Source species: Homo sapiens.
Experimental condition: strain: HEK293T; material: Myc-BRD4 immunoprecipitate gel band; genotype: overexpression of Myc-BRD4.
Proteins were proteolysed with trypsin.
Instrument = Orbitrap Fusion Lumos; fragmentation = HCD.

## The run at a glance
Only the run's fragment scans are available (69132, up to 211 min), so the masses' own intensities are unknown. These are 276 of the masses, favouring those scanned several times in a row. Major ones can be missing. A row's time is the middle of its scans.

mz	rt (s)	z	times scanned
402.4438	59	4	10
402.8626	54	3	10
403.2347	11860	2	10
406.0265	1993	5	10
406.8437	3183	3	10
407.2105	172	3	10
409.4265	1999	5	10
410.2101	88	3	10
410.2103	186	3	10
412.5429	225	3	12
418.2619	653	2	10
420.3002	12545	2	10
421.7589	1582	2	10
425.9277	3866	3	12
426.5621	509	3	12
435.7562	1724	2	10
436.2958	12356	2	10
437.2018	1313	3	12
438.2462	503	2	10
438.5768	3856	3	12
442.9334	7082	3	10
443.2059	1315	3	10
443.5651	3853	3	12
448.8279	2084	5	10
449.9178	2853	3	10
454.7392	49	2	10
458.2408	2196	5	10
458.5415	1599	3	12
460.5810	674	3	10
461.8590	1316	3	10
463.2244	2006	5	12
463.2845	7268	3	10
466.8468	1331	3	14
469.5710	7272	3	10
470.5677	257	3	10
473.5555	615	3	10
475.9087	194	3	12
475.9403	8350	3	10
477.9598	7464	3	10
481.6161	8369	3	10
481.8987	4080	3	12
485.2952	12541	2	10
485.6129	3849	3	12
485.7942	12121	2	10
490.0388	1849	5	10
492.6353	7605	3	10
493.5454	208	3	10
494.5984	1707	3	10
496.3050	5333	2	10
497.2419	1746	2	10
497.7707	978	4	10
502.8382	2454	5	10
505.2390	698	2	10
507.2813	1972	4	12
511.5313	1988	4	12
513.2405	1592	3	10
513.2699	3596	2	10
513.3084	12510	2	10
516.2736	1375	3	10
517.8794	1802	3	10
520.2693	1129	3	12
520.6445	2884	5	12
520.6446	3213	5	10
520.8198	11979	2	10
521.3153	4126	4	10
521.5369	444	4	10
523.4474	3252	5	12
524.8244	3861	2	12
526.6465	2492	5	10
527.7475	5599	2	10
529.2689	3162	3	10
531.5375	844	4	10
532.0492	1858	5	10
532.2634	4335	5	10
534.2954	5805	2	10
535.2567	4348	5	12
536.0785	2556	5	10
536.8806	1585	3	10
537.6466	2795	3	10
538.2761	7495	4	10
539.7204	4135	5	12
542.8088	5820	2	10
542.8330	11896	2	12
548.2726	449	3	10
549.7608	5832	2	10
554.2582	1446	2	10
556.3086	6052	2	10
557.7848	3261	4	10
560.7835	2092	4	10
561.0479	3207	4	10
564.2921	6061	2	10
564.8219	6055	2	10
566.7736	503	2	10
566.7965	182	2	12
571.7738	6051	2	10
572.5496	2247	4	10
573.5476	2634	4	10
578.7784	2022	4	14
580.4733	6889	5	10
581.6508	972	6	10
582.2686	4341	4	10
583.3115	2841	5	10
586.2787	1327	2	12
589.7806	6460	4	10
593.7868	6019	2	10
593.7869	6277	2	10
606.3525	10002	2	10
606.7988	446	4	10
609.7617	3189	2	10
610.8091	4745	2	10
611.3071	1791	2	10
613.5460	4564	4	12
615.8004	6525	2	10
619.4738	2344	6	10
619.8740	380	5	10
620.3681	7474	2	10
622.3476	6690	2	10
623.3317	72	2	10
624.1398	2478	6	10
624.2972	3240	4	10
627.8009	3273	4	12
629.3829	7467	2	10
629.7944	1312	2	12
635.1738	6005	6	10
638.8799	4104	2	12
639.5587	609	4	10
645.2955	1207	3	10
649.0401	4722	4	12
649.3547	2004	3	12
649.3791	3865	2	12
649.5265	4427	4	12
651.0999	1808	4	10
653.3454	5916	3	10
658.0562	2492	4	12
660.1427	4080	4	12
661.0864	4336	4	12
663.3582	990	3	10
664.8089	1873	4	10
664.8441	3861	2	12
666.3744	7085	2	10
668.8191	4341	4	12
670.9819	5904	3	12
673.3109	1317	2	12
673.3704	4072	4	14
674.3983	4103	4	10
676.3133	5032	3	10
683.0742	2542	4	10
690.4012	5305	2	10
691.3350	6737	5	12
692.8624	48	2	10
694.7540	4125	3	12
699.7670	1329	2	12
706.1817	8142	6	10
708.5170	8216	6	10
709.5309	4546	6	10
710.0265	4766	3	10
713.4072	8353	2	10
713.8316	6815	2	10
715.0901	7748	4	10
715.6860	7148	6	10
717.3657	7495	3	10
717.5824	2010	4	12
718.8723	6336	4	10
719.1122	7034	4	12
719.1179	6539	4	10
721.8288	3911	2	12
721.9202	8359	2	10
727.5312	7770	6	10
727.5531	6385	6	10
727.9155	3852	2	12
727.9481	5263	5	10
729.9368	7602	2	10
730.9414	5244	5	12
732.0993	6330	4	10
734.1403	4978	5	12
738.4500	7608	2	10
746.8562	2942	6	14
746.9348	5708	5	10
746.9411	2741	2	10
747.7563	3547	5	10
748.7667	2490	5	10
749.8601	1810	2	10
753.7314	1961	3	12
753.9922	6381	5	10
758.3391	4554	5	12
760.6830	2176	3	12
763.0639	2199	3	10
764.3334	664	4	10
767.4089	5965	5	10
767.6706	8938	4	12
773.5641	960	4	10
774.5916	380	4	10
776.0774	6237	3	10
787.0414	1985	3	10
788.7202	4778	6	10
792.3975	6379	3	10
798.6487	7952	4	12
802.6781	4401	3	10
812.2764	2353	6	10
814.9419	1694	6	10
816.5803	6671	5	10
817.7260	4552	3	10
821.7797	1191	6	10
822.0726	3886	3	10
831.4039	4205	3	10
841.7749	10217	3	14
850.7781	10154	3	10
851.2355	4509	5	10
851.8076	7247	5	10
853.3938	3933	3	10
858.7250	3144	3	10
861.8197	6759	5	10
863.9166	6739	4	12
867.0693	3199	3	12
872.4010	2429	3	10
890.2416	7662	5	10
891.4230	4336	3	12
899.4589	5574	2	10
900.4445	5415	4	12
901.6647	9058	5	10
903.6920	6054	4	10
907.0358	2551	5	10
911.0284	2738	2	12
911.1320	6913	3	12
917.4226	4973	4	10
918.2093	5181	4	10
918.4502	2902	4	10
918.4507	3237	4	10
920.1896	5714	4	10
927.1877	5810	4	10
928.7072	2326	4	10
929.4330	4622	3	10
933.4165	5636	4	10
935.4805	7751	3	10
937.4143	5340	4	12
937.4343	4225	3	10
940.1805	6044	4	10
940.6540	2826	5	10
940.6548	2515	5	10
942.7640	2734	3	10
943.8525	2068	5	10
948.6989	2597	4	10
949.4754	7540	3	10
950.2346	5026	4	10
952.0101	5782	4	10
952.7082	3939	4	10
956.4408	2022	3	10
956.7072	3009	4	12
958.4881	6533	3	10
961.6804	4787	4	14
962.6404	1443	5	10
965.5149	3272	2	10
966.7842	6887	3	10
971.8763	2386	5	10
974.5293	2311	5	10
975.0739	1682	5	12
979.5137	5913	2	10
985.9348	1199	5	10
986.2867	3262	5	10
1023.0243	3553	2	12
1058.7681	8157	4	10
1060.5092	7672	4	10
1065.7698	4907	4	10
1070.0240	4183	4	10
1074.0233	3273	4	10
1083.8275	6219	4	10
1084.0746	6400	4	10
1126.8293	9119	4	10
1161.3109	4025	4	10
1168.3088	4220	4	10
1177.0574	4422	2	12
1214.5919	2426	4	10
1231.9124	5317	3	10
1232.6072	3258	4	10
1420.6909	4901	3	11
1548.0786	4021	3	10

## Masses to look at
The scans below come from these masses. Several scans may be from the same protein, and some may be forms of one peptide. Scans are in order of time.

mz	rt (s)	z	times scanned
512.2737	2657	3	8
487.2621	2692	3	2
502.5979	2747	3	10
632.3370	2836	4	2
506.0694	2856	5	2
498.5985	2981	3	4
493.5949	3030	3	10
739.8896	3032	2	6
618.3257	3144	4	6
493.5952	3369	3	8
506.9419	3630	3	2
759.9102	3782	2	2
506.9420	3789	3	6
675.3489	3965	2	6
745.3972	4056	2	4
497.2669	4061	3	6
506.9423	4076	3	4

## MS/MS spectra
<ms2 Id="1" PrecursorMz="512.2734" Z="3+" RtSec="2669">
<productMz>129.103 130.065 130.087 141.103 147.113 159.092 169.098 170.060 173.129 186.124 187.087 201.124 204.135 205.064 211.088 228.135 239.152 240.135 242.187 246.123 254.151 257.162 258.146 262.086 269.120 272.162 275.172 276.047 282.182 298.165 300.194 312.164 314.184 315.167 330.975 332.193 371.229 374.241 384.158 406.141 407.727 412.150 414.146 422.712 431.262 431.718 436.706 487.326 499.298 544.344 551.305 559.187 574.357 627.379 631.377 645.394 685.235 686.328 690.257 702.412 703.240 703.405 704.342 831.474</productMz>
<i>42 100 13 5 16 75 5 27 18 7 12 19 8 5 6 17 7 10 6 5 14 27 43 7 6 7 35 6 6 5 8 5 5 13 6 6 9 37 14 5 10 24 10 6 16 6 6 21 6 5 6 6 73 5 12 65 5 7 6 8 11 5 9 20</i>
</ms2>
Peaks accounted for: 129.103 = y1-18; 130.087 = y1-17; 141.103 = b2-18^2+; 147.113 = y1; 159.092 = imm(W); 173.129 = internal SL-28; 201.124 = internal SL; 205.064 = internal M[Oxidation]G; 228.135 = internal VQ; 254.151 = internal ASL-18; 257.162 = y2-18; 258.146 = y2-17; 262.086 = internal NM[Oxidation]; 272.162 = internal ASL; 275.172 = y2; 282.182 = b2-17; 300.194 = internal SLV; 371.229 = internal ASLV; 374.241 = y3; 406.141 = internal NM[Oxidation]GS; 407.727 = y7-17^2+; 436.706 = b7-18^2+; 487.326 = y4; 574.357 = y5; 627.379 = y6-18; 645.394 = y6; 686.328 = b6-18; 704.342 = b6; 831.474 = y7
Ranking:
1) [Carbamidomethyl]-IKNM[Oxidation]GSWASLVQK - 0.35
2) IK[Carbamidomethyl]NM[Oxidation]GSWASLVQK - 0.25
These differ only in where the modification sits.

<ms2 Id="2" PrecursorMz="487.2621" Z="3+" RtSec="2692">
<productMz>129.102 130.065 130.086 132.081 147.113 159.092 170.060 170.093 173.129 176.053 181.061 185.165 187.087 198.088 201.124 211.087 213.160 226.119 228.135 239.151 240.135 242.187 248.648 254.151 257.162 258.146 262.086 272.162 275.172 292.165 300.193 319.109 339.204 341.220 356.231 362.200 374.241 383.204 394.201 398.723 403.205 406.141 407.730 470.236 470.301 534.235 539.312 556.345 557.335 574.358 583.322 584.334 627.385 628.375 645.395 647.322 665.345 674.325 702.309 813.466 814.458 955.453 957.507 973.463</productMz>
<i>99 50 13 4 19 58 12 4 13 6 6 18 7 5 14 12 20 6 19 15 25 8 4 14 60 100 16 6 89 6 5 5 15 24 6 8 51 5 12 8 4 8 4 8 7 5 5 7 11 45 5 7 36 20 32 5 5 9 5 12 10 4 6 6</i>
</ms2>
Peaks accounted for: 129.102 = y1-18; 130.086 = y1-17; 147.113 = y1; 159.092 = imm(W); 173.129 = internal SL-28; 185.165 = internal LV-28; 201.124 = internal SL; 213.160 = internal LV; 228.135 = internal VQ; 242.187 = b2; 254.151 = internal ASL-18; 257.162 = y2-18; 258.146 = y2-17; 262.086 = internal NM[Oxidation]; 272.162 = internal ASL; 275.172 = y2; 300.193 = internal SLV; 319.109 = internal NM[Oxidation]G; 339.204 = b3-17; 341.220 = internal LVQ; 356.231 = b3; 374.241 = y3; 407.730 = y7-17^2+; 470.301 = y4-17; 556.345 = y5-18; 557.335 = y5-17; 574.358 = y5; 627.385 = y6-18; 628.375 = y6-17; 645.395 = y6; 813.466 = y7-18; 955.453 = b9-18; 973.463 = b9
Ranking:
1) IKNM[Oxidation]GS[Dehydrated]WASLVQK - 0.25
2) IKNM[Oxidation]GSWAS[Dehydrated]LVQK - 0.15
These differ only in where the modification sits.

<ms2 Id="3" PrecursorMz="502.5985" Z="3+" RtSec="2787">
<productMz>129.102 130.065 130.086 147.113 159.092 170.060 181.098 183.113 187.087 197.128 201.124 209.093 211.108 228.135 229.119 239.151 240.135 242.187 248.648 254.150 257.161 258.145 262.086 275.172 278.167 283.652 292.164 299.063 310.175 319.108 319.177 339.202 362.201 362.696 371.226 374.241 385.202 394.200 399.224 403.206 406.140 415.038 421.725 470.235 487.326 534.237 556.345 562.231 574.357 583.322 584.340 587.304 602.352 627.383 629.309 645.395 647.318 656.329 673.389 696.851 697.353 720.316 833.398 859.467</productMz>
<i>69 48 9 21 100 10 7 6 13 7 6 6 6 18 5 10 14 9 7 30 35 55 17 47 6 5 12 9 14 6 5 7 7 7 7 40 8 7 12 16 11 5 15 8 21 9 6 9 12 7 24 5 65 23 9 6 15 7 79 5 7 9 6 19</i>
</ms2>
Peaks accounted for: 129.102 = y1-18; 130.086 = y1-17; 147.113 = y1; 159.092 = imm(W); 201.124 = internal S[Formyl]L-28; 211.108 = internal S[Formyl]L-18; 228.135 = internal VQ; 229.119 = internal S[Formyl]L; 242.187 = b2; 257.161 = y2-18; 258.145 = y2-17; 262.086 = internal NM[Oxidation]; 275.172 = y2; 319.108 = internal NM[Oxidation]G; 339.202 = b3-17; 374.241 = y3; 399.224 = internal AS[Formyl]LV; 406.140 = internal NM[Oxidation]GS; 421.725 = y7-17^2+; 487.326 = y4; 583.322 = b6-64; 584.340 = y5-18; 602.352 = y5; 629.309 = b6-18; 647.318 = b6; 673.389 = y6; 696.851 = y12^2+; 697.353 = y12^2+ isotope; 833.398 = b7; 859.467 = y7
Ranking:
1) IKNM[Oxidation]GSWAS[Formyl]LVQK - 0.90

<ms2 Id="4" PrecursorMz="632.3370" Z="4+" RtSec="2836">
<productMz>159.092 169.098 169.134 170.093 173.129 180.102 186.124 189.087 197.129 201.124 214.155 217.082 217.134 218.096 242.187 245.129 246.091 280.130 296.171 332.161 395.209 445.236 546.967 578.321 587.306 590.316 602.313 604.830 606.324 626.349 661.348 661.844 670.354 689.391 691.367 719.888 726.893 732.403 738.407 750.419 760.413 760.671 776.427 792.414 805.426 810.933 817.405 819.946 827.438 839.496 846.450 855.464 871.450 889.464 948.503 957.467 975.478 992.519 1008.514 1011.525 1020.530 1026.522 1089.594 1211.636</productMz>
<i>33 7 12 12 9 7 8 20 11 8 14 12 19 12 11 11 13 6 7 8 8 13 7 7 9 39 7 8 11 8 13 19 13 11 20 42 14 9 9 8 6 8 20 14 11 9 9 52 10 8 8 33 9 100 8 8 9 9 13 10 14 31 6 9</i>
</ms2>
Peaks accounted for: 159.092 = imm(W); 189.087 = internal ST; 201.124 = y2-17; 218.096 = internal NM-28; 242.187 = b2; 246.091 = internal NM; 445.236 = y9^2+; 546.967 = y15^3+; 590.316 = y6; 606.324 = y11^2+; 661.348 = y12-18^2+; 661.844 = y12-17^2+; 670.354 = y12^2+; 691.367 = y7; 719.888 = y13^2+; 776.427 = y14^2+; 792.414 = y8; 817.405 = b7; 819.946 = y15^2+; 855.464 = y16^2+; 871.450 = y9-18; 889.464 = y9; 948.503 = y17^2+; 957.467 = b9-18; 975.478 = b9; 1008.514 = y10-18; 1011.525 = y19-18^2+; 1020.530 = y19^2+; 1026.522 = y10; 1211.636 = y11
Ranking:
1) IKNMGSWASLVQK[Carbamidomethyl]HPTTPSSTAK - 0.90

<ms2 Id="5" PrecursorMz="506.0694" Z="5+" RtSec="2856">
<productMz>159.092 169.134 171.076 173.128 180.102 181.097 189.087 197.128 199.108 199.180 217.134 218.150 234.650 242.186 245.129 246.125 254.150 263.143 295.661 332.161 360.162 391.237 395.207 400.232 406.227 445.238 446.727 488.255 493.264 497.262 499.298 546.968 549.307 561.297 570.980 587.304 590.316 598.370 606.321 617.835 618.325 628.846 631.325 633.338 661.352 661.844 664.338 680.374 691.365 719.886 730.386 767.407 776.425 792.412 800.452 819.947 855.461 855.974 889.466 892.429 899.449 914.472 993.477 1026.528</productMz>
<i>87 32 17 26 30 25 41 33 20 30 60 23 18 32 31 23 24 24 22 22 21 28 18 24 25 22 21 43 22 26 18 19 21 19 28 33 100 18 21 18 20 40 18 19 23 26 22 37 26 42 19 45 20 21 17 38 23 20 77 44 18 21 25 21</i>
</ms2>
Same neutral mass as scan 4, in a different charge state and at about the same time. Recurring here: that scan's y9^2+, y10, y11^2+, y13^2+, y14^2+, y15^2+, y15^3+ and y16^2+.
Peaks accounted for: 159.092 = imm(W); 218.150 = y2; 242.186 = b2; 295.661 = y6^2+; 406.227 = y4; 445.238 = y9^2+; 493.264 = y5; 546.968 = y15^3+; 590.316 = y6; 606.321 = y11^2+; 631.325 = b6; 661.352 = y12-18^2+; 661.844 = y12-17^2+; 691.365 = y7; 719.886 = y13^2+; 776.425 = y14^2+; 792.412 = y8; 819.947 = y15^2+; 855.461 = y16^2+; 889.466 = y9; 1026.528 = y10
Ranking:
1) IKNMGSWASLVQK[Carbamidomethyl]HPTTPSSTAK - 0.80
2) IKNMGSWASLVQKH[Carbamidomethyl]PTTPSSTAK - 0.10
These differ only in where the modification sits.

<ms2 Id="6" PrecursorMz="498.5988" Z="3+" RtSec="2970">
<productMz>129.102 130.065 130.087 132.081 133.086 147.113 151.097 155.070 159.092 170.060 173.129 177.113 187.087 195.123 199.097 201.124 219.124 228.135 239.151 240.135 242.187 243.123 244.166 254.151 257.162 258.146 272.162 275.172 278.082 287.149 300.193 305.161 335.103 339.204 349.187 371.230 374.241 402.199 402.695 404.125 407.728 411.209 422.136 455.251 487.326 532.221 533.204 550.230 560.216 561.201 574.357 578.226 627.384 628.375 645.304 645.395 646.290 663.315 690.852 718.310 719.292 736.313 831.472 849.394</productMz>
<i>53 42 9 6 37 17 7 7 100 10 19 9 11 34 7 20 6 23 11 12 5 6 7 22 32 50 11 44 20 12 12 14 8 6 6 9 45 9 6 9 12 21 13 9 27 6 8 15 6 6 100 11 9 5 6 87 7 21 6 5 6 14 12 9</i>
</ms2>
Relative to scan 3, this peptide measures about 12.00 Da lighter. Shared peaks include scan 3's b2, y1, y2, y3 and y4. Shifted by that mass, divided by the ion's charge: scan 3's y12^2+ to 690.852.
Peaks accounted for: 129.102 = y1-18; 130.087 = y1-17; 147.113 = y1; 159.092 = imm(W); 173.129 = internal SL-28; 201.124 = internal SL; 228.135 = internal VQ; 242.187 = b2; 244.166 = y4^2+; 254.151 = internal ASL-18; 257.162 = y2-18; 258.146 = y2-17; 272.162 = internal ASL; 275.172 = y2; 278.082 = internal NM[Dioxidation]; 300.193 = internal SLV; 335.103 = internal NM[Dioxidation]G; 339.204 = b3-17; 371.230 = internal ASLV; 374.241 = y3; 407.728 = y7-17^2+; 422.136 = internal NM[Dioxidation]GS; 487.326 = y4; 574.357 = y5; 627.384 = y6-18; 645.304 = b6-18; 645.395 = y6; 646.290 = b6-17; 663.315 = b6; 690.852 = y12^2+; 831.472 = y7; 849.394 = b7
Ranking:
1) IKNM[Dioxidation]GSWASLVQK - 0.85

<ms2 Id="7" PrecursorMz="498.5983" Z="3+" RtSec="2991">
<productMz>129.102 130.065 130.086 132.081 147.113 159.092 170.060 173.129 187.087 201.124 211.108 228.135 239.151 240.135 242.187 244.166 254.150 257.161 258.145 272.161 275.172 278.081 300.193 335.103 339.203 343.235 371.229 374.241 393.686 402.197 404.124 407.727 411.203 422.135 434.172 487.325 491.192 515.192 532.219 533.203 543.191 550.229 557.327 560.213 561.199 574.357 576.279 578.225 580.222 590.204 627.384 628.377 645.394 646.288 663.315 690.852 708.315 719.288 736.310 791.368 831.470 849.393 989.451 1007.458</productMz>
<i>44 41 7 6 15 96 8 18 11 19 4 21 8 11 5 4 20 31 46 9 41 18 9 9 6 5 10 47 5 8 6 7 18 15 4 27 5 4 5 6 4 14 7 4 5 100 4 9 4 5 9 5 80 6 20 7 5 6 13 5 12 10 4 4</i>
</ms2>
The same precursor as scan 6 and at about the same time. Recurring here: that scan's y2, y3, y4, y4^2+, y5, y6, y7 and y12^2+.
Peaks accounted for: 129.102 = y1-18; 130.086 = y1-17; 147.113 = y1; 159.092 = imm(W); 173.129 = internal SL-28; 201.124 = internal SL; 228.135 = internal VQ; 242.187 = b2; 244.166 = y4^2+; 254.150 = internal ASL-18; 257.161 = y2-18; 258.145 = y2-17; 272.161 = internal ASL; 275.172 = y2; 278.081 = internal NM[Dioxidation]; 300.193 = internal SLV; 335.103 = internal NM[Dioxidation]G; 339.203 = b3-17; 371.229 = internal ASLV; 374.241 = y3; 407.727 = y7-17^2+; 422.135 = internal NM[Dioxidation]GS; 487.325 = y4; 557.327 = y5-17; 574.357 = y5; 576.279 = b5; 627.384 = y6-18; 645.394 = y6; 646.288 = b6-17; 663.315 = b6; 690.852 = y12^2+; 831.470 = y7; 849.393 = b7; 989.451 = b9-18; 1007.458 = b9
Ranking:
1) IKNM[Dioxidation]GSWASLVQK - 0.85

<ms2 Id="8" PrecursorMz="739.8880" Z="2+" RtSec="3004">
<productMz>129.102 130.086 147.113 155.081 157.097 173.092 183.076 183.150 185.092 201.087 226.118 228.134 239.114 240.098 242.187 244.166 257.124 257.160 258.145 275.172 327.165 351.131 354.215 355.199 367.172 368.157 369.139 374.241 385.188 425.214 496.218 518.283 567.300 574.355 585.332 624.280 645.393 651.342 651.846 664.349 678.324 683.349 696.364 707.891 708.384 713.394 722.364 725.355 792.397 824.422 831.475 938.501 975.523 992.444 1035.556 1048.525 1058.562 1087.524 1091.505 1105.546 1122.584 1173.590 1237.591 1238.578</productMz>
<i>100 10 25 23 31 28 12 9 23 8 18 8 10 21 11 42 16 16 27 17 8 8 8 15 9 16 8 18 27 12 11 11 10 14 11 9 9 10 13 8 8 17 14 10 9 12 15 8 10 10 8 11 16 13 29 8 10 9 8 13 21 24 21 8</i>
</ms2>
Against scan 3, this peptide measures about 27.01 Da lighter. Shared peaks include scan 3's b2, y1, y2 and y3. Moved by the same mass, divided by the ion's charge: that scan's y12^2+ to 683.349.
Peaks accounted for: 129.102 = y1-18; 130.086 = y1-17; 147.113 = y1; 242.187 = b2; 257.160 = y2-18; 258.145 = y2-17; 275.172 = y2; 374.241 = y3; 574.355 = y5; 645.393 = y6; 651.342 = y12-64^2+; 651.846 = y12-64^2+ isotope; 683.349 = y12^2+; 707.891 = precursor-64^2+; 831.475 = y7; 975.523 = y9; 992.444 = b9; 1058.562 = y10-64; 1087.524 = b10-18; 1105.546 = b10; 1173.590 = y11-64; 1237.591 = y11
Ranking:
1) IKN[Deamidated]M[Oxidation]GSWASLVQK - 0.99

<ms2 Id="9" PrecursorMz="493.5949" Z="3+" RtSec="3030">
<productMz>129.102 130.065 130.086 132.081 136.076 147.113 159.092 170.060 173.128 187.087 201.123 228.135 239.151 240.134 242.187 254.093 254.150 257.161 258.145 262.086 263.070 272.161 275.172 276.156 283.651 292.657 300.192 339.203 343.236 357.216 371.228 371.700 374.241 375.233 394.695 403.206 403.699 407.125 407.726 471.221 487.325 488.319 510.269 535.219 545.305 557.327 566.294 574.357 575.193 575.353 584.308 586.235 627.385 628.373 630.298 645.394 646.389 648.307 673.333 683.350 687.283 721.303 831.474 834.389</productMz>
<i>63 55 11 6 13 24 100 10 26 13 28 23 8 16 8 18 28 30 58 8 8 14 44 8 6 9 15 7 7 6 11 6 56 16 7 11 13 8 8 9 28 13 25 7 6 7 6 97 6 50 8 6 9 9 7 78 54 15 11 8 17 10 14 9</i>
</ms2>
Same neutral mass as scan 8, at another charge and at about the same time. The peaks in common include that scan's b2, y1, y2, y3, y5, y6, y7 and y12^2+.
Peaks accounted for: 129.102 = y1-18; 130.086 = y1-17; 147.113 = y1; 159.092 = imm(W); 173.128 = internal SL-28; 201.123 = internal SL; 228.135 = internal VQ; 242.187 = b2; 254.150 = internal ASL-18; 257.161 = y2-18; 258.145 = y2-17; 263.070 = internal N[Deamidated]M[Oxidation]; 272.161 = internal ASL; 275.172 = y2; 300.192 = internal SLV; 339.203 = b3-18; 357.216 = b3; 371.228 = internal ASLV; 374.241 = y3; 407.125 = internal N[Deamidated]M[Oxidation]GS; 407.726 = y7-17^2+; 487.325 = y4; 557.327 = y5-17; 574.357 = y5; 584.308 = b6-64; 627.385 = y6-18; 628.373 = y6-17; 630.298 = b6-18; 645.394 = y6; 648.307 = b6; 683.350 = y12^2+; 831.474 = y7; 834.389 = b7
Ranking:
1) IKN[Deamidated]M[Oxidation]GSWASLVQK - 0.98

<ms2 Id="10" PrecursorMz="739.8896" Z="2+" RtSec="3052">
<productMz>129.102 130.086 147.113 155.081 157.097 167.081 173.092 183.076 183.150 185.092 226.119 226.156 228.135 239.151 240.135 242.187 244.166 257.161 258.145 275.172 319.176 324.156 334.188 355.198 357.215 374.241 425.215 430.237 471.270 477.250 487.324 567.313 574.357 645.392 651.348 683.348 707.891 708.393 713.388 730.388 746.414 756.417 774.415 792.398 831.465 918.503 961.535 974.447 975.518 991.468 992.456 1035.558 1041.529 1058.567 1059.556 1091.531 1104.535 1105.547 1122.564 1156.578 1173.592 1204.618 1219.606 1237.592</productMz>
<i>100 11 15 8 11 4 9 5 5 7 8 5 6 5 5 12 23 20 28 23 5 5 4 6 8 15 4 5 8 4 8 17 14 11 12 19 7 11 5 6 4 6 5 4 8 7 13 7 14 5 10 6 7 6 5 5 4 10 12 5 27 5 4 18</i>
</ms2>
The same neutral mass as scan 9, in a different charge state and at about the same time. Recurring here: that scan's y1, y2, y3, y4, y5, y6, y7 and y12^2+.
Peaks accounted for: 129.102 = y1-18; 130.086 = y1-17; 147.113 = y1; 242.187 = b2; 257.161 = y2-18; 258.145 = y2-17; 275.172 = y2; 357.215 = b3; 374.241 = y3; 487.324 = y4; 574.357 = y5; 645.392 = y6; 651.348 = y12-64^2+; 683.348 = y12^2+; 707.891 = precursor-64^2+; 708.393 = precursor-64^2+ isotope; 831.465 = y7; 918.503 = y8; 974.447 = b9-18; 975.518 = y9; 992.456 = b9; 1058.567 = y10-64; 1105.547 = b10; 1122.564 = y10; 1173.592 = y11-64; 1204.618 = b11; 1237.592 = y11
Ranking:
1) IKN[Deamidated]M[Oxidation]GSWASLVQK - 0.99

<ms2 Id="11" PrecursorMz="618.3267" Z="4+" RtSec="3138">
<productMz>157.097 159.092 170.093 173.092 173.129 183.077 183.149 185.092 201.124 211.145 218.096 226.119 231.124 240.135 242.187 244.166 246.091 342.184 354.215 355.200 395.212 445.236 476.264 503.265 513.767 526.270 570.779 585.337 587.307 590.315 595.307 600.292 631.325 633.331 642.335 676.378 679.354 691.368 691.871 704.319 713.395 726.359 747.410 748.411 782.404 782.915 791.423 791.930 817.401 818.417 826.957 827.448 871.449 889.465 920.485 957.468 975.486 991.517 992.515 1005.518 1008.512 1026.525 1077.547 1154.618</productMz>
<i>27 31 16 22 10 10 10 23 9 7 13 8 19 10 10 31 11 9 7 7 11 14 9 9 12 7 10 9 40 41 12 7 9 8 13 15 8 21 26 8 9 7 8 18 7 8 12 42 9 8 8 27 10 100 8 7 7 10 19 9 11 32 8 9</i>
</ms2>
Compared with scan 4, the neutral mass is about 56.04 Da lighter. Shared peaks include scan 4's b2, b7, y6, y7, y9, y9^2+ and y10. Shifted by that mass, divided by the ion's charge: scan 4's y12^2+ to 642.335, y13^2+ to 691.871, y14^2+ to 748.411, y15^2+ to 791.930, y16^2+ to 827.448.
Peaks accounted for: 157.097 = internal PS-28; 159.092 = imm(W); 173.092 = internal TA; 185.092 = internal PS; 201.124 = y2-17; 218.096 = internal NM-28; 242.187 = b2; 246.091 = internal NM; 445.236 = y9^2+; 513.767 = y10^2+; 590.315 = y6; 631.325 = b6; 633.331 = y12-18^2+; 642.335 = y12^2+; 691.368 = y7; 691.871 = y13^2+; 748.411 = y14^2+; 782.404 = b14-18^2+; 791.423 = b14^2+; 791.930 = y15^2+; 817.401 = b7; 827.448 = y16^2+; 871.449 = y9-18; 889.465 = y9; 920.485 = y17^2+; 957.468 = b9-18; 992.515 = y19^2+; 1008.512 = y10-18; 1026.525 = y10; 1154.618 = y11
Ranking:
1) IKNMGSWASLVQ[Deamidated]KHPTTPSSTAK - 0.98

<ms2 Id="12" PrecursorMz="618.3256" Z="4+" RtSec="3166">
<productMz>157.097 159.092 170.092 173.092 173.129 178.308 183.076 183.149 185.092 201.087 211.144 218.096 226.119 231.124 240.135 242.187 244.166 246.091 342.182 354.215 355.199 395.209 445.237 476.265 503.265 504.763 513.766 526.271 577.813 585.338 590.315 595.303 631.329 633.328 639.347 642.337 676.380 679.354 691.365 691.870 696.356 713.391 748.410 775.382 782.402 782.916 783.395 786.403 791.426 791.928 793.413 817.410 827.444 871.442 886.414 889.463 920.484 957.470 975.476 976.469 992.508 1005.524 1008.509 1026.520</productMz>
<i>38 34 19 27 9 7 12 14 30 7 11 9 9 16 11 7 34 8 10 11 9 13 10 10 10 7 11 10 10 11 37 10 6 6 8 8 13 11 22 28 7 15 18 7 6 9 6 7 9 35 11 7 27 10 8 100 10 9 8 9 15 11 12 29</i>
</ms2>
The same precursor as scan 11 and at about the same time. The peaks in common include scan 11's y10^2+, y12^2+, y13^2+, y14^2+, y15^2+, y16^2+, y17^2+ and y19^2+.
Peaks accounted for: 157.097 = internal PS-28; 159.092 = imm(W); 173.092 = internal TA; 185.092 = internal PS; 218.096 = internal NM-28; 242.187 = b2; 246.091 = internal NM; 445.237 = y9^2+; 504.763 = y10-18^2+; 513.766 = y10^2+; 577.813 = y11^2+; 590.315 = y6; 631.329 = b6; 633.328 = y12-18^2+; 642.337 = y12^2+; 691.365 = y7; 691.870 = y13^2+; 748.410 = y14^2+; 782.402 = b14-18^2+; 782.916 = y15-18^2+; 786.403 = y22^3+; 791.426 = b14^2+; 791.928 = y15^2+; 817.410 = b7; 827.444 = y16^2+; 871.442 = y9-18; 889.463 = y9; 920.484 = y17^2+; 957.470 = b9-18; 975.476 = b9; 992.508 = y19^2+; 1008.509 = y10-18; 1026.520 = y10
Ranking:
1) IKNMGSWASLVQ[Deamidated]KHPTTPSSTAK - 0.98

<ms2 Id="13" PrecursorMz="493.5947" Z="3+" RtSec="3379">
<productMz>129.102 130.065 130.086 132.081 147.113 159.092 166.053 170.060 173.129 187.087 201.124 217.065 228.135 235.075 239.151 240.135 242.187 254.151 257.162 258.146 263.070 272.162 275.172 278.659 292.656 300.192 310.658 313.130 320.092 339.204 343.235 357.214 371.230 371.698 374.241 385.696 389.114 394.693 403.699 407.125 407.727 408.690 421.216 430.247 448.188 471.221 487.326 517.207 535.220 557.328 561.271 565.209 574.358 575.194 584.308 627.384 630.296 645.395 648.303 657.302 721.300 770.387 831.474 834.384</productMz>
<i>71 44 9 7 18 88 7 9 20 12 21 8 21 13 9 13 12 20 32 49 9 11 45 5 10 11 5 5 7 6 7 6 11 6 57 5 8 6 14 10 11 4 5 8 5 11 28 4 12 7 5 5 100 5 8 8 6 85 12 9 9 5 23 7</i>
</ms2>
Same precursor as scan 9, but 6 min later. Recurring here: that scan's b7, y1, y2, y3, y4, y5, y6 and y7.
Peaks accounted for: 129.102 = y1-18; 130.086 = y1-17; 147.113 = y1; 159.092 = imm(W); 173.129 = internal SL-28; 201.124 = internal SL; 228.135 = internal VQ; 235.075 = internal N[Deamidated]M[Oxidation]-28; 242.187 = b2; 254.151 = internal ASL-18; 257.162 = y2-18; 258.146 = y2-17; 263.070 = internal N[Deamidated]M[Oxidation]; 272.162 = internal ASL; 275.172 = y2; 300.192 = internal SLV; 320.092 = internal N[Deamidated]M[Oxidation]G; 339.204 = b3-18; 357.214 = b3; 371.230 = internal ASLV; 374.241 = y3; 407.125 = internal N[Deamidated]M[Oxidation]GS; 407.727 = y7-17^2+; 408.690 = b7-18^2+; 448.188 = internal KN[Deamidated]M[Oxidation]G; 487.326 = y4; 557.328 = y5-17; 561.271 = b5; 574.358 = y5; 584.308 = b6-64; 627.384 = y6-18; 630.296 = b6-18; 645.395 = y6; 648.303 = b6; 770.387 = b7-64; 831.474 = y7; 834.384 = b7
Ranking:
1) IKN[Deamidated]M[Oxidation]GSWASLVQK - 0.98

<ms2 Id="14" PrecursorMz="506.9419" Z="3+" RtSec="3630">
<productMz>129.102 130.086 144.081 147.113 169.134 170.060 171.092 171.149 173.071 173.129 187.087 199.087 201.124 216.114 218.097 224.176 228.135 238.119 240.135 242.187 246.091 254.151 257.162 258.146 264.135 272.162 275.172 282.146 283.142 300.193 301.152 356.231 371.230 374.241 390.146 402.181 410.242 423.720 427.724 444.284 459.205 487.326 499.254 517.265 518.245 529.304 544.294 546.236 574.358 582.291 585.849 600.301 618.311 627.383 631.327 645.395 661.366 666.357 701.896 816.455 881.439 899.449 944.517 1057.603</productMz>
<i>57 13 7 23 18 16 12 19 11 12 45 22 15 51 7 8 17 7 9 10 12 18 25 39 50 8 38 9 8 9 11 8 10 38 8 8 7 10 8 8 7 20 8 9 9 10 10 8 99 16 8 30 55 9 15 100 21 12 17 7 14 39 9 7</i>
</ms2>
Against scan 6, this peptide measures about 25.03 Da heavier. Shared peaks include scan 6's b2, y1, y2, y3, y4, y5 and y6.
Peaks accounted for: 129.102 = y1-18; 130.086 = y1-17; 147.113 = y1; 224.176 = b2-18; 242.187 = b2; 254.151 = internal ASL-18; 257.162 = y2-18; 258.146 = y2-17; 264.135 = b4-17^2+; 272.162 = internal ASL; 275.172 = y2; 300.193 = internal SLV; 356.231 = b3; 371.230 = internal ASLV; 374.241 = y3; 402.181 = internal GSWA; 487.326 = y4; 544.294 = b4; 574.358 = y5; 627.383 = y6-18; 645.395 = y6
Ranking:
1) IKNM[Carbamidomethyl]GSWASLVQK - 0.50

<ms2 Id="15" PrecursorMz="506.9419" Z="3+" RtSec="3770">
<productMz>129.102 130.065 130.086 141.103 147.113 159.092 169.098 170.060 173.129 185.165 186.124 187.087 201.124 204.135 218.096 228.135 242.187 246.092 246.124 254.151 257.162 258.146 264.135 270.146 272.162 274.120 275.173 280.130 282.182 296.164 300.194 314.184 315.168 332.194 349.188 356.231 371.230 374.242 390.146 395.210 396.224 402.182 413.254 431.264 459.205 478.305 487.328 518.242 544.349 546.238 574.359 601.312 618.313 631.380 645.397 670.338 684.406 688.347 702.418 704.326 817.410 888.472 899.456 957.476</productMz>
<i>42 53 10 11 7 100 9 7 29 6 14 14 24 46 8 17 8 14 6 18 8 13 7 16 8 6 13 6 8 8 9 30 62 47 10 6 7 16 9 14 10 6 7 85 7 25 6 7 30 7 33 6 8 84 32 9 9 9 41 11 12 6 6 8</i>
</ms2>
Peaks accounted for: 129.102 = y1-18; 130.086 = y1-17; 141.103 = b2-18^2+; 147.113 = y1; 159.092 = imm(W); 254.151 = internal ASL-18; 257.162 = y2-18; 258.146 = y2-17; 264.135 = b4-17^2+; 272.162 = internal ASL; 275.173 = y2; 282.182 = b2-17; 300.194 = internal SLV; 356.231 = y3-18; 371.230 = internal ASLV; 374.242 = y3; 390.146 = internal NMGS; 396.224 = b3-17; 402.182 = internal GSWA; 413.254 = b3; 487.328 = y4; 574.359 = y5; 601.312 = b5; 645.397 = y6; 670.338 = b6-18; 688.347 = b6
Ranking:
1) [Carbamidomethyl]-IKNMGSWASLVQK - 0.40
2) IK[Carbamidomethyl]NMGSWASLVQK - 0.25
3) IKNM[Carbamidomethyl]GSWASLVQK - 0.05
These differ only in where the modification sits.

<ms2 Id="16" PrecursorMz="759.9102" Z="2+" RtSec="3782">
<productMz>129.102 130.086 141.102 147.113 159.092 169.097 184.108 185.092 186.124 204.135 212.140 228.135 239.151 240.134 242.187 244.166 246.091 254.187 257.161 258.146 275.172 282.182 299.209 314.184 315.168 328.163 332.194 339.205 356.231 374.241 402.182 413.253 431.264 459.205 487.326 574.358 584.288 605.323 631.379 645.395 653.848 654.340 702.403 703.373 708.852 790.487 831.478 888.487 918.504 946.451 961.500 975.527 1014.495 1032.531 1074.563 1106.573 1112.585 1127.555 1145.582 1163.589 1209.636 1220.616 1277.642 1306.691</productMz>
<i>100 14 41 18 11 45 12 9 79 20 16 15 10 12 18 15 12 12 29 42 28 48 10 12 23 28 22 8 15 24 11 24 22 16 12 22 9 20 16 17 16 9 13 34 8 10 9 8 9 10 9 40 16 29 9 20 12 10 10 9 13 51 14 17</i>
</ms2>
Compared with scan 6, the neutral mass is about 25.03 Da heavier. The peaks in common include that scan's y1, y2, y3, y4, y5, y6 and y7. Moved by the same mass, divided by the ion's charge: scan 6's y12^2+ to 703.373.
Peaks accounted for: 129.102 = y1-18; 130.086 = y1-17; 147.113 = y1; 159.092 = imm(W); 257.161 = y2-18; 258.146 = y2-17; 275.172 = y2; 282.182 = b2-17; 299.209 = b2; 356.231 = y3-18; 374.241 = y3; 402.182 = internal GSWA; 413.253 = b3; 487.326 = y4; 574.358 = y5; 584.288 = b5-17; 645.395 = y6; 703.373 = y12^2+; 831.478 = y7; 918.504 = y8; 975.527 = y9; 1014.495 = b9-18; 1106.573 = y10; 1145.582 = b10; 1220.616 = y11
Ranking:
1) IK[Carbamidomethyl]NMGSWASLVQK - 0.55
2) [Carbamidomethyl]-IKNMGSWASLVQK - 0.10
3) IKNM[Carbamidomethyl]GSWASLVQK - 0.10
These differ only in where the modification sits.

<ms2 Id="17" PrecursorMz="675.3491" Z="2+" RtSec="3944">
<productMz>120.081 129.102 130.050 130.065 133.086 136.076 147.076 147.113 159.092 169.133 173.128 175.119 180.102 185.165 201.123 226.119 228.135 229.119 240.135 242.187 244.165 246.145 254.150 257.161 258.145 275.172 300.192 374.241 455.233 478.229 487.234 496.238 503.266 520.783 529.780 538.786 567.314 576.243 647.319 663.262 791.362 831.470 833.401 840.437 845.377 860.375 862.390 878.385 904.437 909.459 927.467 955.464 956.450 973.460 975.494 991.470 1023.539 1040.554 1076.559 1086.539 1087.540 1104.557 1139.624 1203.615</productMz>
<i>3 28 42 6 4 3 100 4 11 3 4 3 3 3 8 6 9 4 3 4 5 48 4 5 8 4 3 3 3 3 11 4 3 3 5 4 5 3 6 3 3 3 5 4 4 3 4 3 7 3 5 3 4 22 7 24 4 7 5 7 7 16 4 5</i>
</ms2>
Relative to scan 3, this peptide measures about 156.09 Da lighter. The peaks in common include that scan's b2, b6 and b7.
Peaks accounted for: 130.050 = y1-17; 147.076 = y1; 159.092 = imm(W); 173.128 = internal SL-28; 201.123 = internal SL; 228.135 = y2-18; 229.119 = y2-17; 242.187 = b2; 246.145 = y2; 300.192 = internal SLV; 487.234 = b9-18^2+; 496.238 = b9^2+; 503.266 = b4; 647.319 = b6; 833.401 = b7; 840.437 = b8-64; 904.437 = b8; 927.467 = b9-64; 973.460 = b9-18; 991.470 = b9; 1040.554 = b10-64; 1076.559 = a10; 1086.539 = b10-18; 1087.540 = b10-18 isotope; 1104.557 = b10; 1139.624 = b11-64; 1203.615 = b11
Ranking:
1) IKNM[Oxidation]GSWASLVQ - 0.98

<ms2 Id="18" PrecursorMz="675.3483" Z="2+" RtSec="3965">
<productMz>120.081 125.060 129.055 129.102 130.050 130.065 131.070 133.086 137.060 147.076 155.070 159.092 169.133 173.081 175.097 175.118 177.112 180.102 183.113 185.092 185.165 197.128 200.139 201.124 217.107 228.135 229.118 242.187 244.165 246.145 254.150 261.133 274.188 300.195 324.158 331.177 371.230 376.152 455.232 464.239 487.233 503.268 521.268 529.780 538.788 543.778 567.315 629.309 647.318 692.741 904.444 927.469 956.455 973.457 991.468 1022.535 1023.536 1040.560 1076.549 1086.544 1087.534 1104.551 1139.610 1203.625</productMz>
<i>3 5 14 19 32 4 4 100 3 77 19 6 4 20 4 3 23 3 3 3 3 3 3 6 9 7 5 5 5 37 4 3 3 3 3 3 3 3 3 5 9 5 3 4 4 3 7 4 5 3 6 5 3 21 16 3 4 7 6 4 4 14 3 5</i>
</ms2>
Same precursor as scan 17 and at about the same time. Recurring here: that scan's b4, b6, b8, b9, b10, b11, y1 and y2.
Peaks accounted for: 130.050 = y1-17; 147.076 = y1; 159.092 = imm(W); 183.113 = internal SL-18; 201.124 = internal SL; 228.135 = y2-18; 229.118 = y2-17; 242.187 = b2; 246.145 = y2; 371.230 = internal ASLV; 487.233 = b9-18^2+; 503.268 = b4; 543.778 = b10-18^2+; 629.309 = b6-18; 647.318 = b6; 904.444 = b8; 927.469 = b9-64; 973.457 = b9-18; 991.468 = b9; 1040.560 = b10-64; 1086.544 = b10-18; 1087.534 = b10-17; 1104.551 = b10; 1203.625 = b11
Ranking:
1) IKNM[Oxidation]GSWASLVQ - 0.99

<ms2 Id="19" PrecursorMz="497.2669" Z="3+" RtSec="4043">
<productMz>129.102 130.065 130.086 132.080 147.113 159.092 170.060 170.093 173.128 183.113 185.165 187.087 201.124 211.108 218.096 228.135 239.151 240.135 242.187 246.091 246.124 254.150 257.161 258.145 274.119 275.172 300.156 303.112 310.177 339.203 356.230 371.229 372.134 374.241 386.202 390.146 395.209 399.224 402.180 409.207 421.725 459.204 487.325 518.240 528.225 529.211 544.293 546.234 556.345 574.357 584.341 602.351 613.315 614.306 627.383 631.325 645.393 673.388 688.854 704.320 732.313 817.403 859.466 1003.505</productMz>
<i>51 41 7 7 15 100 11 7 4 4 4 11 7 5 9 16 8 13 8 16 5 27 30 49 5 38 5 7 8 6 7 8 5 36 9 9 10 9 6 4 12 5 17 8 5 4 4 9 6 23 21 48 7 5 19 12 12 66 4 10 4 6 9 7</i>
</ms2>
Against scan 3, the neutral mass is about 15.99 Da lighter. The peaks in common include that scan's b2, y1, y2, y3, y4, y5, y6 and y7. Shifted by that mass, divided by the ion's charge: scan 3's b6 to 631.325, b7 to 817.403, y12^2+ to 688.854.
Peaks accounted for: 129.102 = y1-18; 130.086 = y1-17; 147.113 = y1; 159.092 = imm(W); 218.096 = internal NM-28; 228.135 = internal VQ; 242.187 = b2; 246.091 = internal NM; 246.124 = internal SW-28; 257.161 = y2-18; 258.145 = y2-17; 274.119 = internal SW; 275.172 = y2; 300.156 = internal AS[Formyl]L; 303.112 = internal NMG; 339.203 = b3-17; 356.230 = b3; 374.241 = y3; 390.146 = internal NMGS; 399.224 = internal AS[Formyl]LV; 402.180 = internal GSWA; 409.207 = b7^2+; 421.725 = y7-17^2+; 487.325 = y4; 544.293 = b5; 584.341 = y5-18; 602.351 = y5; 613.315 = b6-18; 631.325 = b6; 673.388 = y6; 688.854 = y12^2+; 817.403 = b7; 859.466 = y7
Ranking:
1) IKNMGSWAS[Formyl]LVQK - 0.90

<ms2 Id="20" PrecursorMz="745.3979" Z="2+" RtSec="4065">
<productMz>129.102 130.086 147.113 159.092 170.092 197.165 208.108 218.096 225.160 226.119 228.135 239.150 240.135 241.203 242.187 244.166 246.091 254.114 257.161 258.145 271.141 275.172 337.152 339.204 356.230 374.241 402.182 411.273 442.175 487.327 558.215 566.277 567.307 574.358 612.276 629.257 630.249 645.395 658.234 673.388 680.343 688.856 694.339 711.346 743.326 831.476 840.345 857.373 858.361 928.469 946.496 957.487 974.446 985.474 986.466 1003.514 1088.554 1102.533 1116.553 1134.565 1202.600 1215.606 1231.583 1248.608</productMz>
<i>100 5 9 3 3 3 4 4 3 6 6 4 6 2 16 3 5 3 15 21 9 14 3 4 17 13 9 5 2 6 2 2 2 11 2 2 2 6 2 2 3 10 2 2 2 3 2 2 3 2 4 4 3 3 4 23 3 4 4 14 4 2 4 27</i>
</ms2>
The same neutral mass as scan 19, in a different charge state and at about the same time. A modification may sit on another residue here, which would move the fragments between the two sites. Shared peaks include that scan's b2, b3, y1, y2, y3, y4 and y12^2+.
Peaks accounted for: 129.102 = y1-18; 130.086 = y1-17; 147.113 = y1; 159.092 = imm(W); 218.096 = internal NM-28; 225.160 = b2-17; 228.135 = internal VQ; 242.187 = b2; 246.091 = internal NM; 257.161 = y2-18; 258.145 = y2-17; 275.172 = y2; 339.204 = b3-17; 356.230 = b3; 374.241 = y3; 487.327 = y4; 574.358 = y5; 645.395 = y6; 680.343 = y12-17^2+; 688.856 = y12^2+; 831.476 = y7; 946.496 = y8; 1003.514 = y9; 1088.554 = a10; 1116.553 = b10; 1134.565 = y10; 1231.583 = y11-17; 1248.608 = y11
Ranking:
1) IKNMGS[Formyl]WASLVQK - 0.90

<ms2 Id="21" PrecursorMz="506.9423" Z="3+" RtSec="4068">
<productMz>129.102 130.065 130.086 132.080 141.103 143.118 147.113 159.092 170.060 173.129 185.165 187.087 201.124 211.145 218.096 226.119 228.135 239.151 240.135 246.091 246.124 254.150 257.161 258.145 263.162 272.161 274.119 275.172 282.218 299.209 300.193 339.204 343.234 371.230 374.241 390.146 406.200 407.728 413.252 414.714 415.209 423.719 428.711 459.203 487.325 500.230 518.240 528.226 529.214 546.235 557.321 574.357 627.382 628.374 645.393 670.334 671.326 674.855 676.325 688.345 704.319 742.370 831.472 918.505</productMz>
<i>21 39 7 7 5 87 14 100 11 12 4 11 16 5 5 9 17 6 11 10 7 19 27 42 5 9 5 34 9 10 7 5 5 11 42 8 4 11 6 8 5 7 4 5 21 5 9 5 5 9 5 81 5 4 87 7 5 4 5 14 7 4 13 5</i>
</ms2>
Relative to scan 6, this peptide measures about 25.03 Da heavier. Recurring here: that scan's y1, y2, y3, y4, y5, y6 and y7. Moved by the same mass: that scan's b6 to 688.345.
Peaks accounted for: 129.102 = y1-18; 130.086 = y1-17; 141.103 = b2-18^2+; 143.118 = a1; 147.113 = y1; 159.092 = imm(W); 173.129 = internal SL-28; 201.124 = internal SL; 218.096 = internal NM-28; 228.135 = internal VQ; 246.091 = internal NM; 246.124 = internal SW-28; 254.150 = internal ASL-18; 257.161 = y2-18; 258.145 = y2-17; 272.161 = internal ASL; 274.119 = internal SW; 275.172 = y2; 299.209 = b2; 300.193 = internal SLV; 371.230 = internal ASLV; 374.241 = y3; 390.146 = internal NMGS; 407.728 = y7-17^2+; 413.252 = b3; 428.711 = b7-18^2+; 487.325 = y4; 574.357 = y5; 627.382 = y6-18; 645.393 = y6; 670.334 = b6-18; 671.326 = b6-17; 674.855 = y12^2+; 688.345 = b6; 831.472 = y7; 918.505 = y8
Ranking:
1) [Carbamidomethyl]-IKNMGSWASLVQK - 0.70
2) IK[Carbamidomethyl]NMGSWASLVQK - 0.15
These differ only in where the modification sits.

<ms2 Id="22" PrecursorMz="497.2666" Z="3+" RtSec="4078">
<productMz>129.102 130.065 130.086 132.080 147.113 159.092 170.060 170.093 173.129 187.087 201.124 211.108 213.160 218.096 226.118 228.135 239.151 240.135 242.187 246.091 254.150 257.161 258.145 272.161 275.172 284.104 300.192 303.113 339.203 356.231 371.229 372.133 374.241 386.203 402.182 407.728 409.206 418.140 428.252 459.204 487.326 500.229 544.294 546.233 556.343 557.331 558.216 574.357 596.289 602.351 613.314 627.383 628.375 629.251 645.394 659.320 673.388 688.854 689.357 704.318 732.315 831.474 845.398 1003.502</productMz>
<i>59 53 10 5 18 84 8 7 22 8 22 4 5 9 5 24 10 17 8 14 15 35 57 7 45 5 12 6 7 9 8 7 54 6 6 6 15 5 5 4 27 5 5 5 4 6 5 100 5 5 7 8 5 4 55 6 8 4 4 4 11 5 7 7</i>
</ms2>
The same precursor as scan 19. A modification may sit on another residue here, which would move the fragments between the two sites. Recurring here: that scan's b2, b3, b5, y1, y2, y3, y4 and y12^2+.
Peaks accounted for: 129.102 = y1-18; 130.086 = y1-17; 147.113 = y1; 159.092 = imm(W); 173.129 = internal SL-28; 201.124 = internal SL; 213.160 = internal LV; 218.096 = internal NM-28; 228.135 = internal VQ; 242.187 = b2; 246.091 = internal NM; 254.150 = internal ASL-18; 257.161 = y2-18; 258.145 = y2-17; 272.161 = internal ASL; 275.172 = y2; 300.192 = internal SLV; 303.113 = internal NMG; 339.203 = b3-17; 356.231 = b3; 371.229 = internal ASLV; 374.241 = y3; 407.728 = y7-17^2+; 418.140 = internal NMGS[Formyl]; 428.252 = internal SLVQ; 487.326 = y4; 544.294 = b5; 556.343 = y5-18; 557.331 = y5-17; 574.357 = y5; 627.383 = y6-18; 645.394 = y6; 659.320 = b6; 688.854 = y12^2+; 689.357 = y12^2+ isotope; 831.474 = y7; 845.398 = b7
Ranking:
1) IKNMGS[Formyl]WASLVQK - 0.90

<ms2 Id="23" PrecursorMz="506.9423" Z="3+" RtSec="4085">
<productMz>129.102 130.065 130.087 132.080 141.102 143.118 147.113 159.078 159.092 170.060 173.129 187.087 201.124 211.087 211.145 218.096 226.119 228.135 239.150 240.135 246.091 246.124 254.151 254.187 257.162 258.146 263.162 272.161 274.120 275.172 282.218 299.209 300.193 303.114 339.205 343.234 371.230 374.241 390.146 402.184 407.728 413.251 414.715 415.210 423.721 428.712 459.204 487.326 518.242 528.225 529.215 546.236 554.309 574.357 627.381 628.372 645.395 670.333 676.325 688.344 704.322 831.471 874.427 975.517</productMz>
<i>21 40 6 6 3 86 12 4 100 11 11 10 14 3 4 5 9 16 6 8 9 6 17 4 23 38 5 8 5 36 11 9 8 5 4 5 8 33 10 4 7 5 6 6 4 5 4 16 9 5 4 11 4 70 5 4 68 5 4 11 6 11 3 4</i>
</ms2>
Peaks accounted for: 129.102 = y1-18; 130.087 = y1-17; 141.102 = b2-18^2+; 147.113 = y1; 159.078 = internal AS; 159.092 = imm(W); 173.129 = internal SL-28; 201.124 = internal SL; 218.096 = internal NM-28; 228.135 = internal VQ; 246.091 = internal NM; 246.124 = internal SW-28; 254.151 = internal ASL-18; 257.162 = y2-18; 258.146 = y2-17; 272.161 = internal ASL; 274.120 = internal SW; 275.172 = y2; 299.209 = b2; 300.193 = internal SLV; 303.114 = internal NMG; 371.230 = internal ASLV; 374.241 = y3; 390.146 = internal NMGS; 407.728 = y7-17^2+; 413.251 = b3; 428.712 = b7-18^2+; 487.326 = y4; 574.357 = y5; 627.381 = y6-18; 628.372 = y6-17; 645.395 = y6; 670.333 = b6-18; 688.344 = b6; 831.471 = y7; 874.427 = b7
Ranking:
1) IK[Carbamidomethyl]NMGSWASLVQK - 0.40
2) [Carbamidomethyl]-IKNMGSWASLVQK - 0.30
These differ only in where the modification sits.

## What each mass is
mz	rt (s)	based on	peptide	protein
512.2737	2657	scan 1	[Carbamidomethyl]-IKNM[Oxidation]GSWASLVQK (only a guess)	BRD4, if the peptide is right
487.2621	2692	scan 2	IKNM[Oxidation]GS[Dehydrated]WASLVQK (only a guess)	BRD4, if the peptide is right
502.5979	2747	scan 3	IKNM[Oxidation]GSWAS[Formyl]LVQK	BRD4
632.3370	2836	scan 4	IKNMGSWASLVQK[Carbamidomethyl]HPTTPSSTAK	BRD4
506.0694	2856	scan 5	IKNMGSWASLVQK[Carbamidomethyl]HPTTPSSTAK (site uncertain)	BRD4
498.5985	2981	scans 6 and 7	IKNM[Dioxidation]GSWASLVQK	BRD4
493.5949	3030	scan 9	IKN[Deamidated]M[Oxidation]GSWASLVQK	BRD4
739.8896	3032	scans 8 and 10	IKN[Deamidated]M[Oxidation]GSWASLVQK	BRD4
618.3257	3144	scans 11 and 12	IKNMGSWASLVQ[Deamidated]KHPTTPSSTAK	BRD4
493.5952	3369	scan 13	IKN[Deamidated]M[Oxidation]GSWASLVQK	BRD4
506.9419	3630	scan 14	IKNM[Carbamidomethyl]GSWASLVQK (uncertain)	BRD4, if the peptide is right
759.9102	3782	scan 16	IK[Carbamidomethyl]NMGSWASLVQK (uncertain)	BRD4, if the peptide is right
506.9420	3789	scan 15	[Carbamidomethyl]-IKNMGSWASLVQK (only a guess)	BRD4, if the peptide is right
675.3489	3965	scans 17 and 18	IKNM[Oxidation]GSWASLVQ	BRD4
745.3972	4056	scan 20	IKNMGS[Formyl]WASLVQK	BRD4
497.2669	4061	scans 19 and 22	IKNMGS[Formyl]WASLVQK	BRD4
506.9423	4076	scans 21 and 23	[Carbamidomethyl]-IKNMGSWASLVQK (site uncertain)	BRD4

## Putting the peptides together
- Scans 3, 4, 5, 6, 7, 8, 9, 10, 11, 12, 13, 17, 18, 19, 20, 21 and 22: 3 peptides of Bromodomain-containing protein 4 (BRD4, O60885). These scans cover residues 1196-1218 of its 1362 residues. Scans 1, 2, 14, 15, 16 and 23 may belong here too.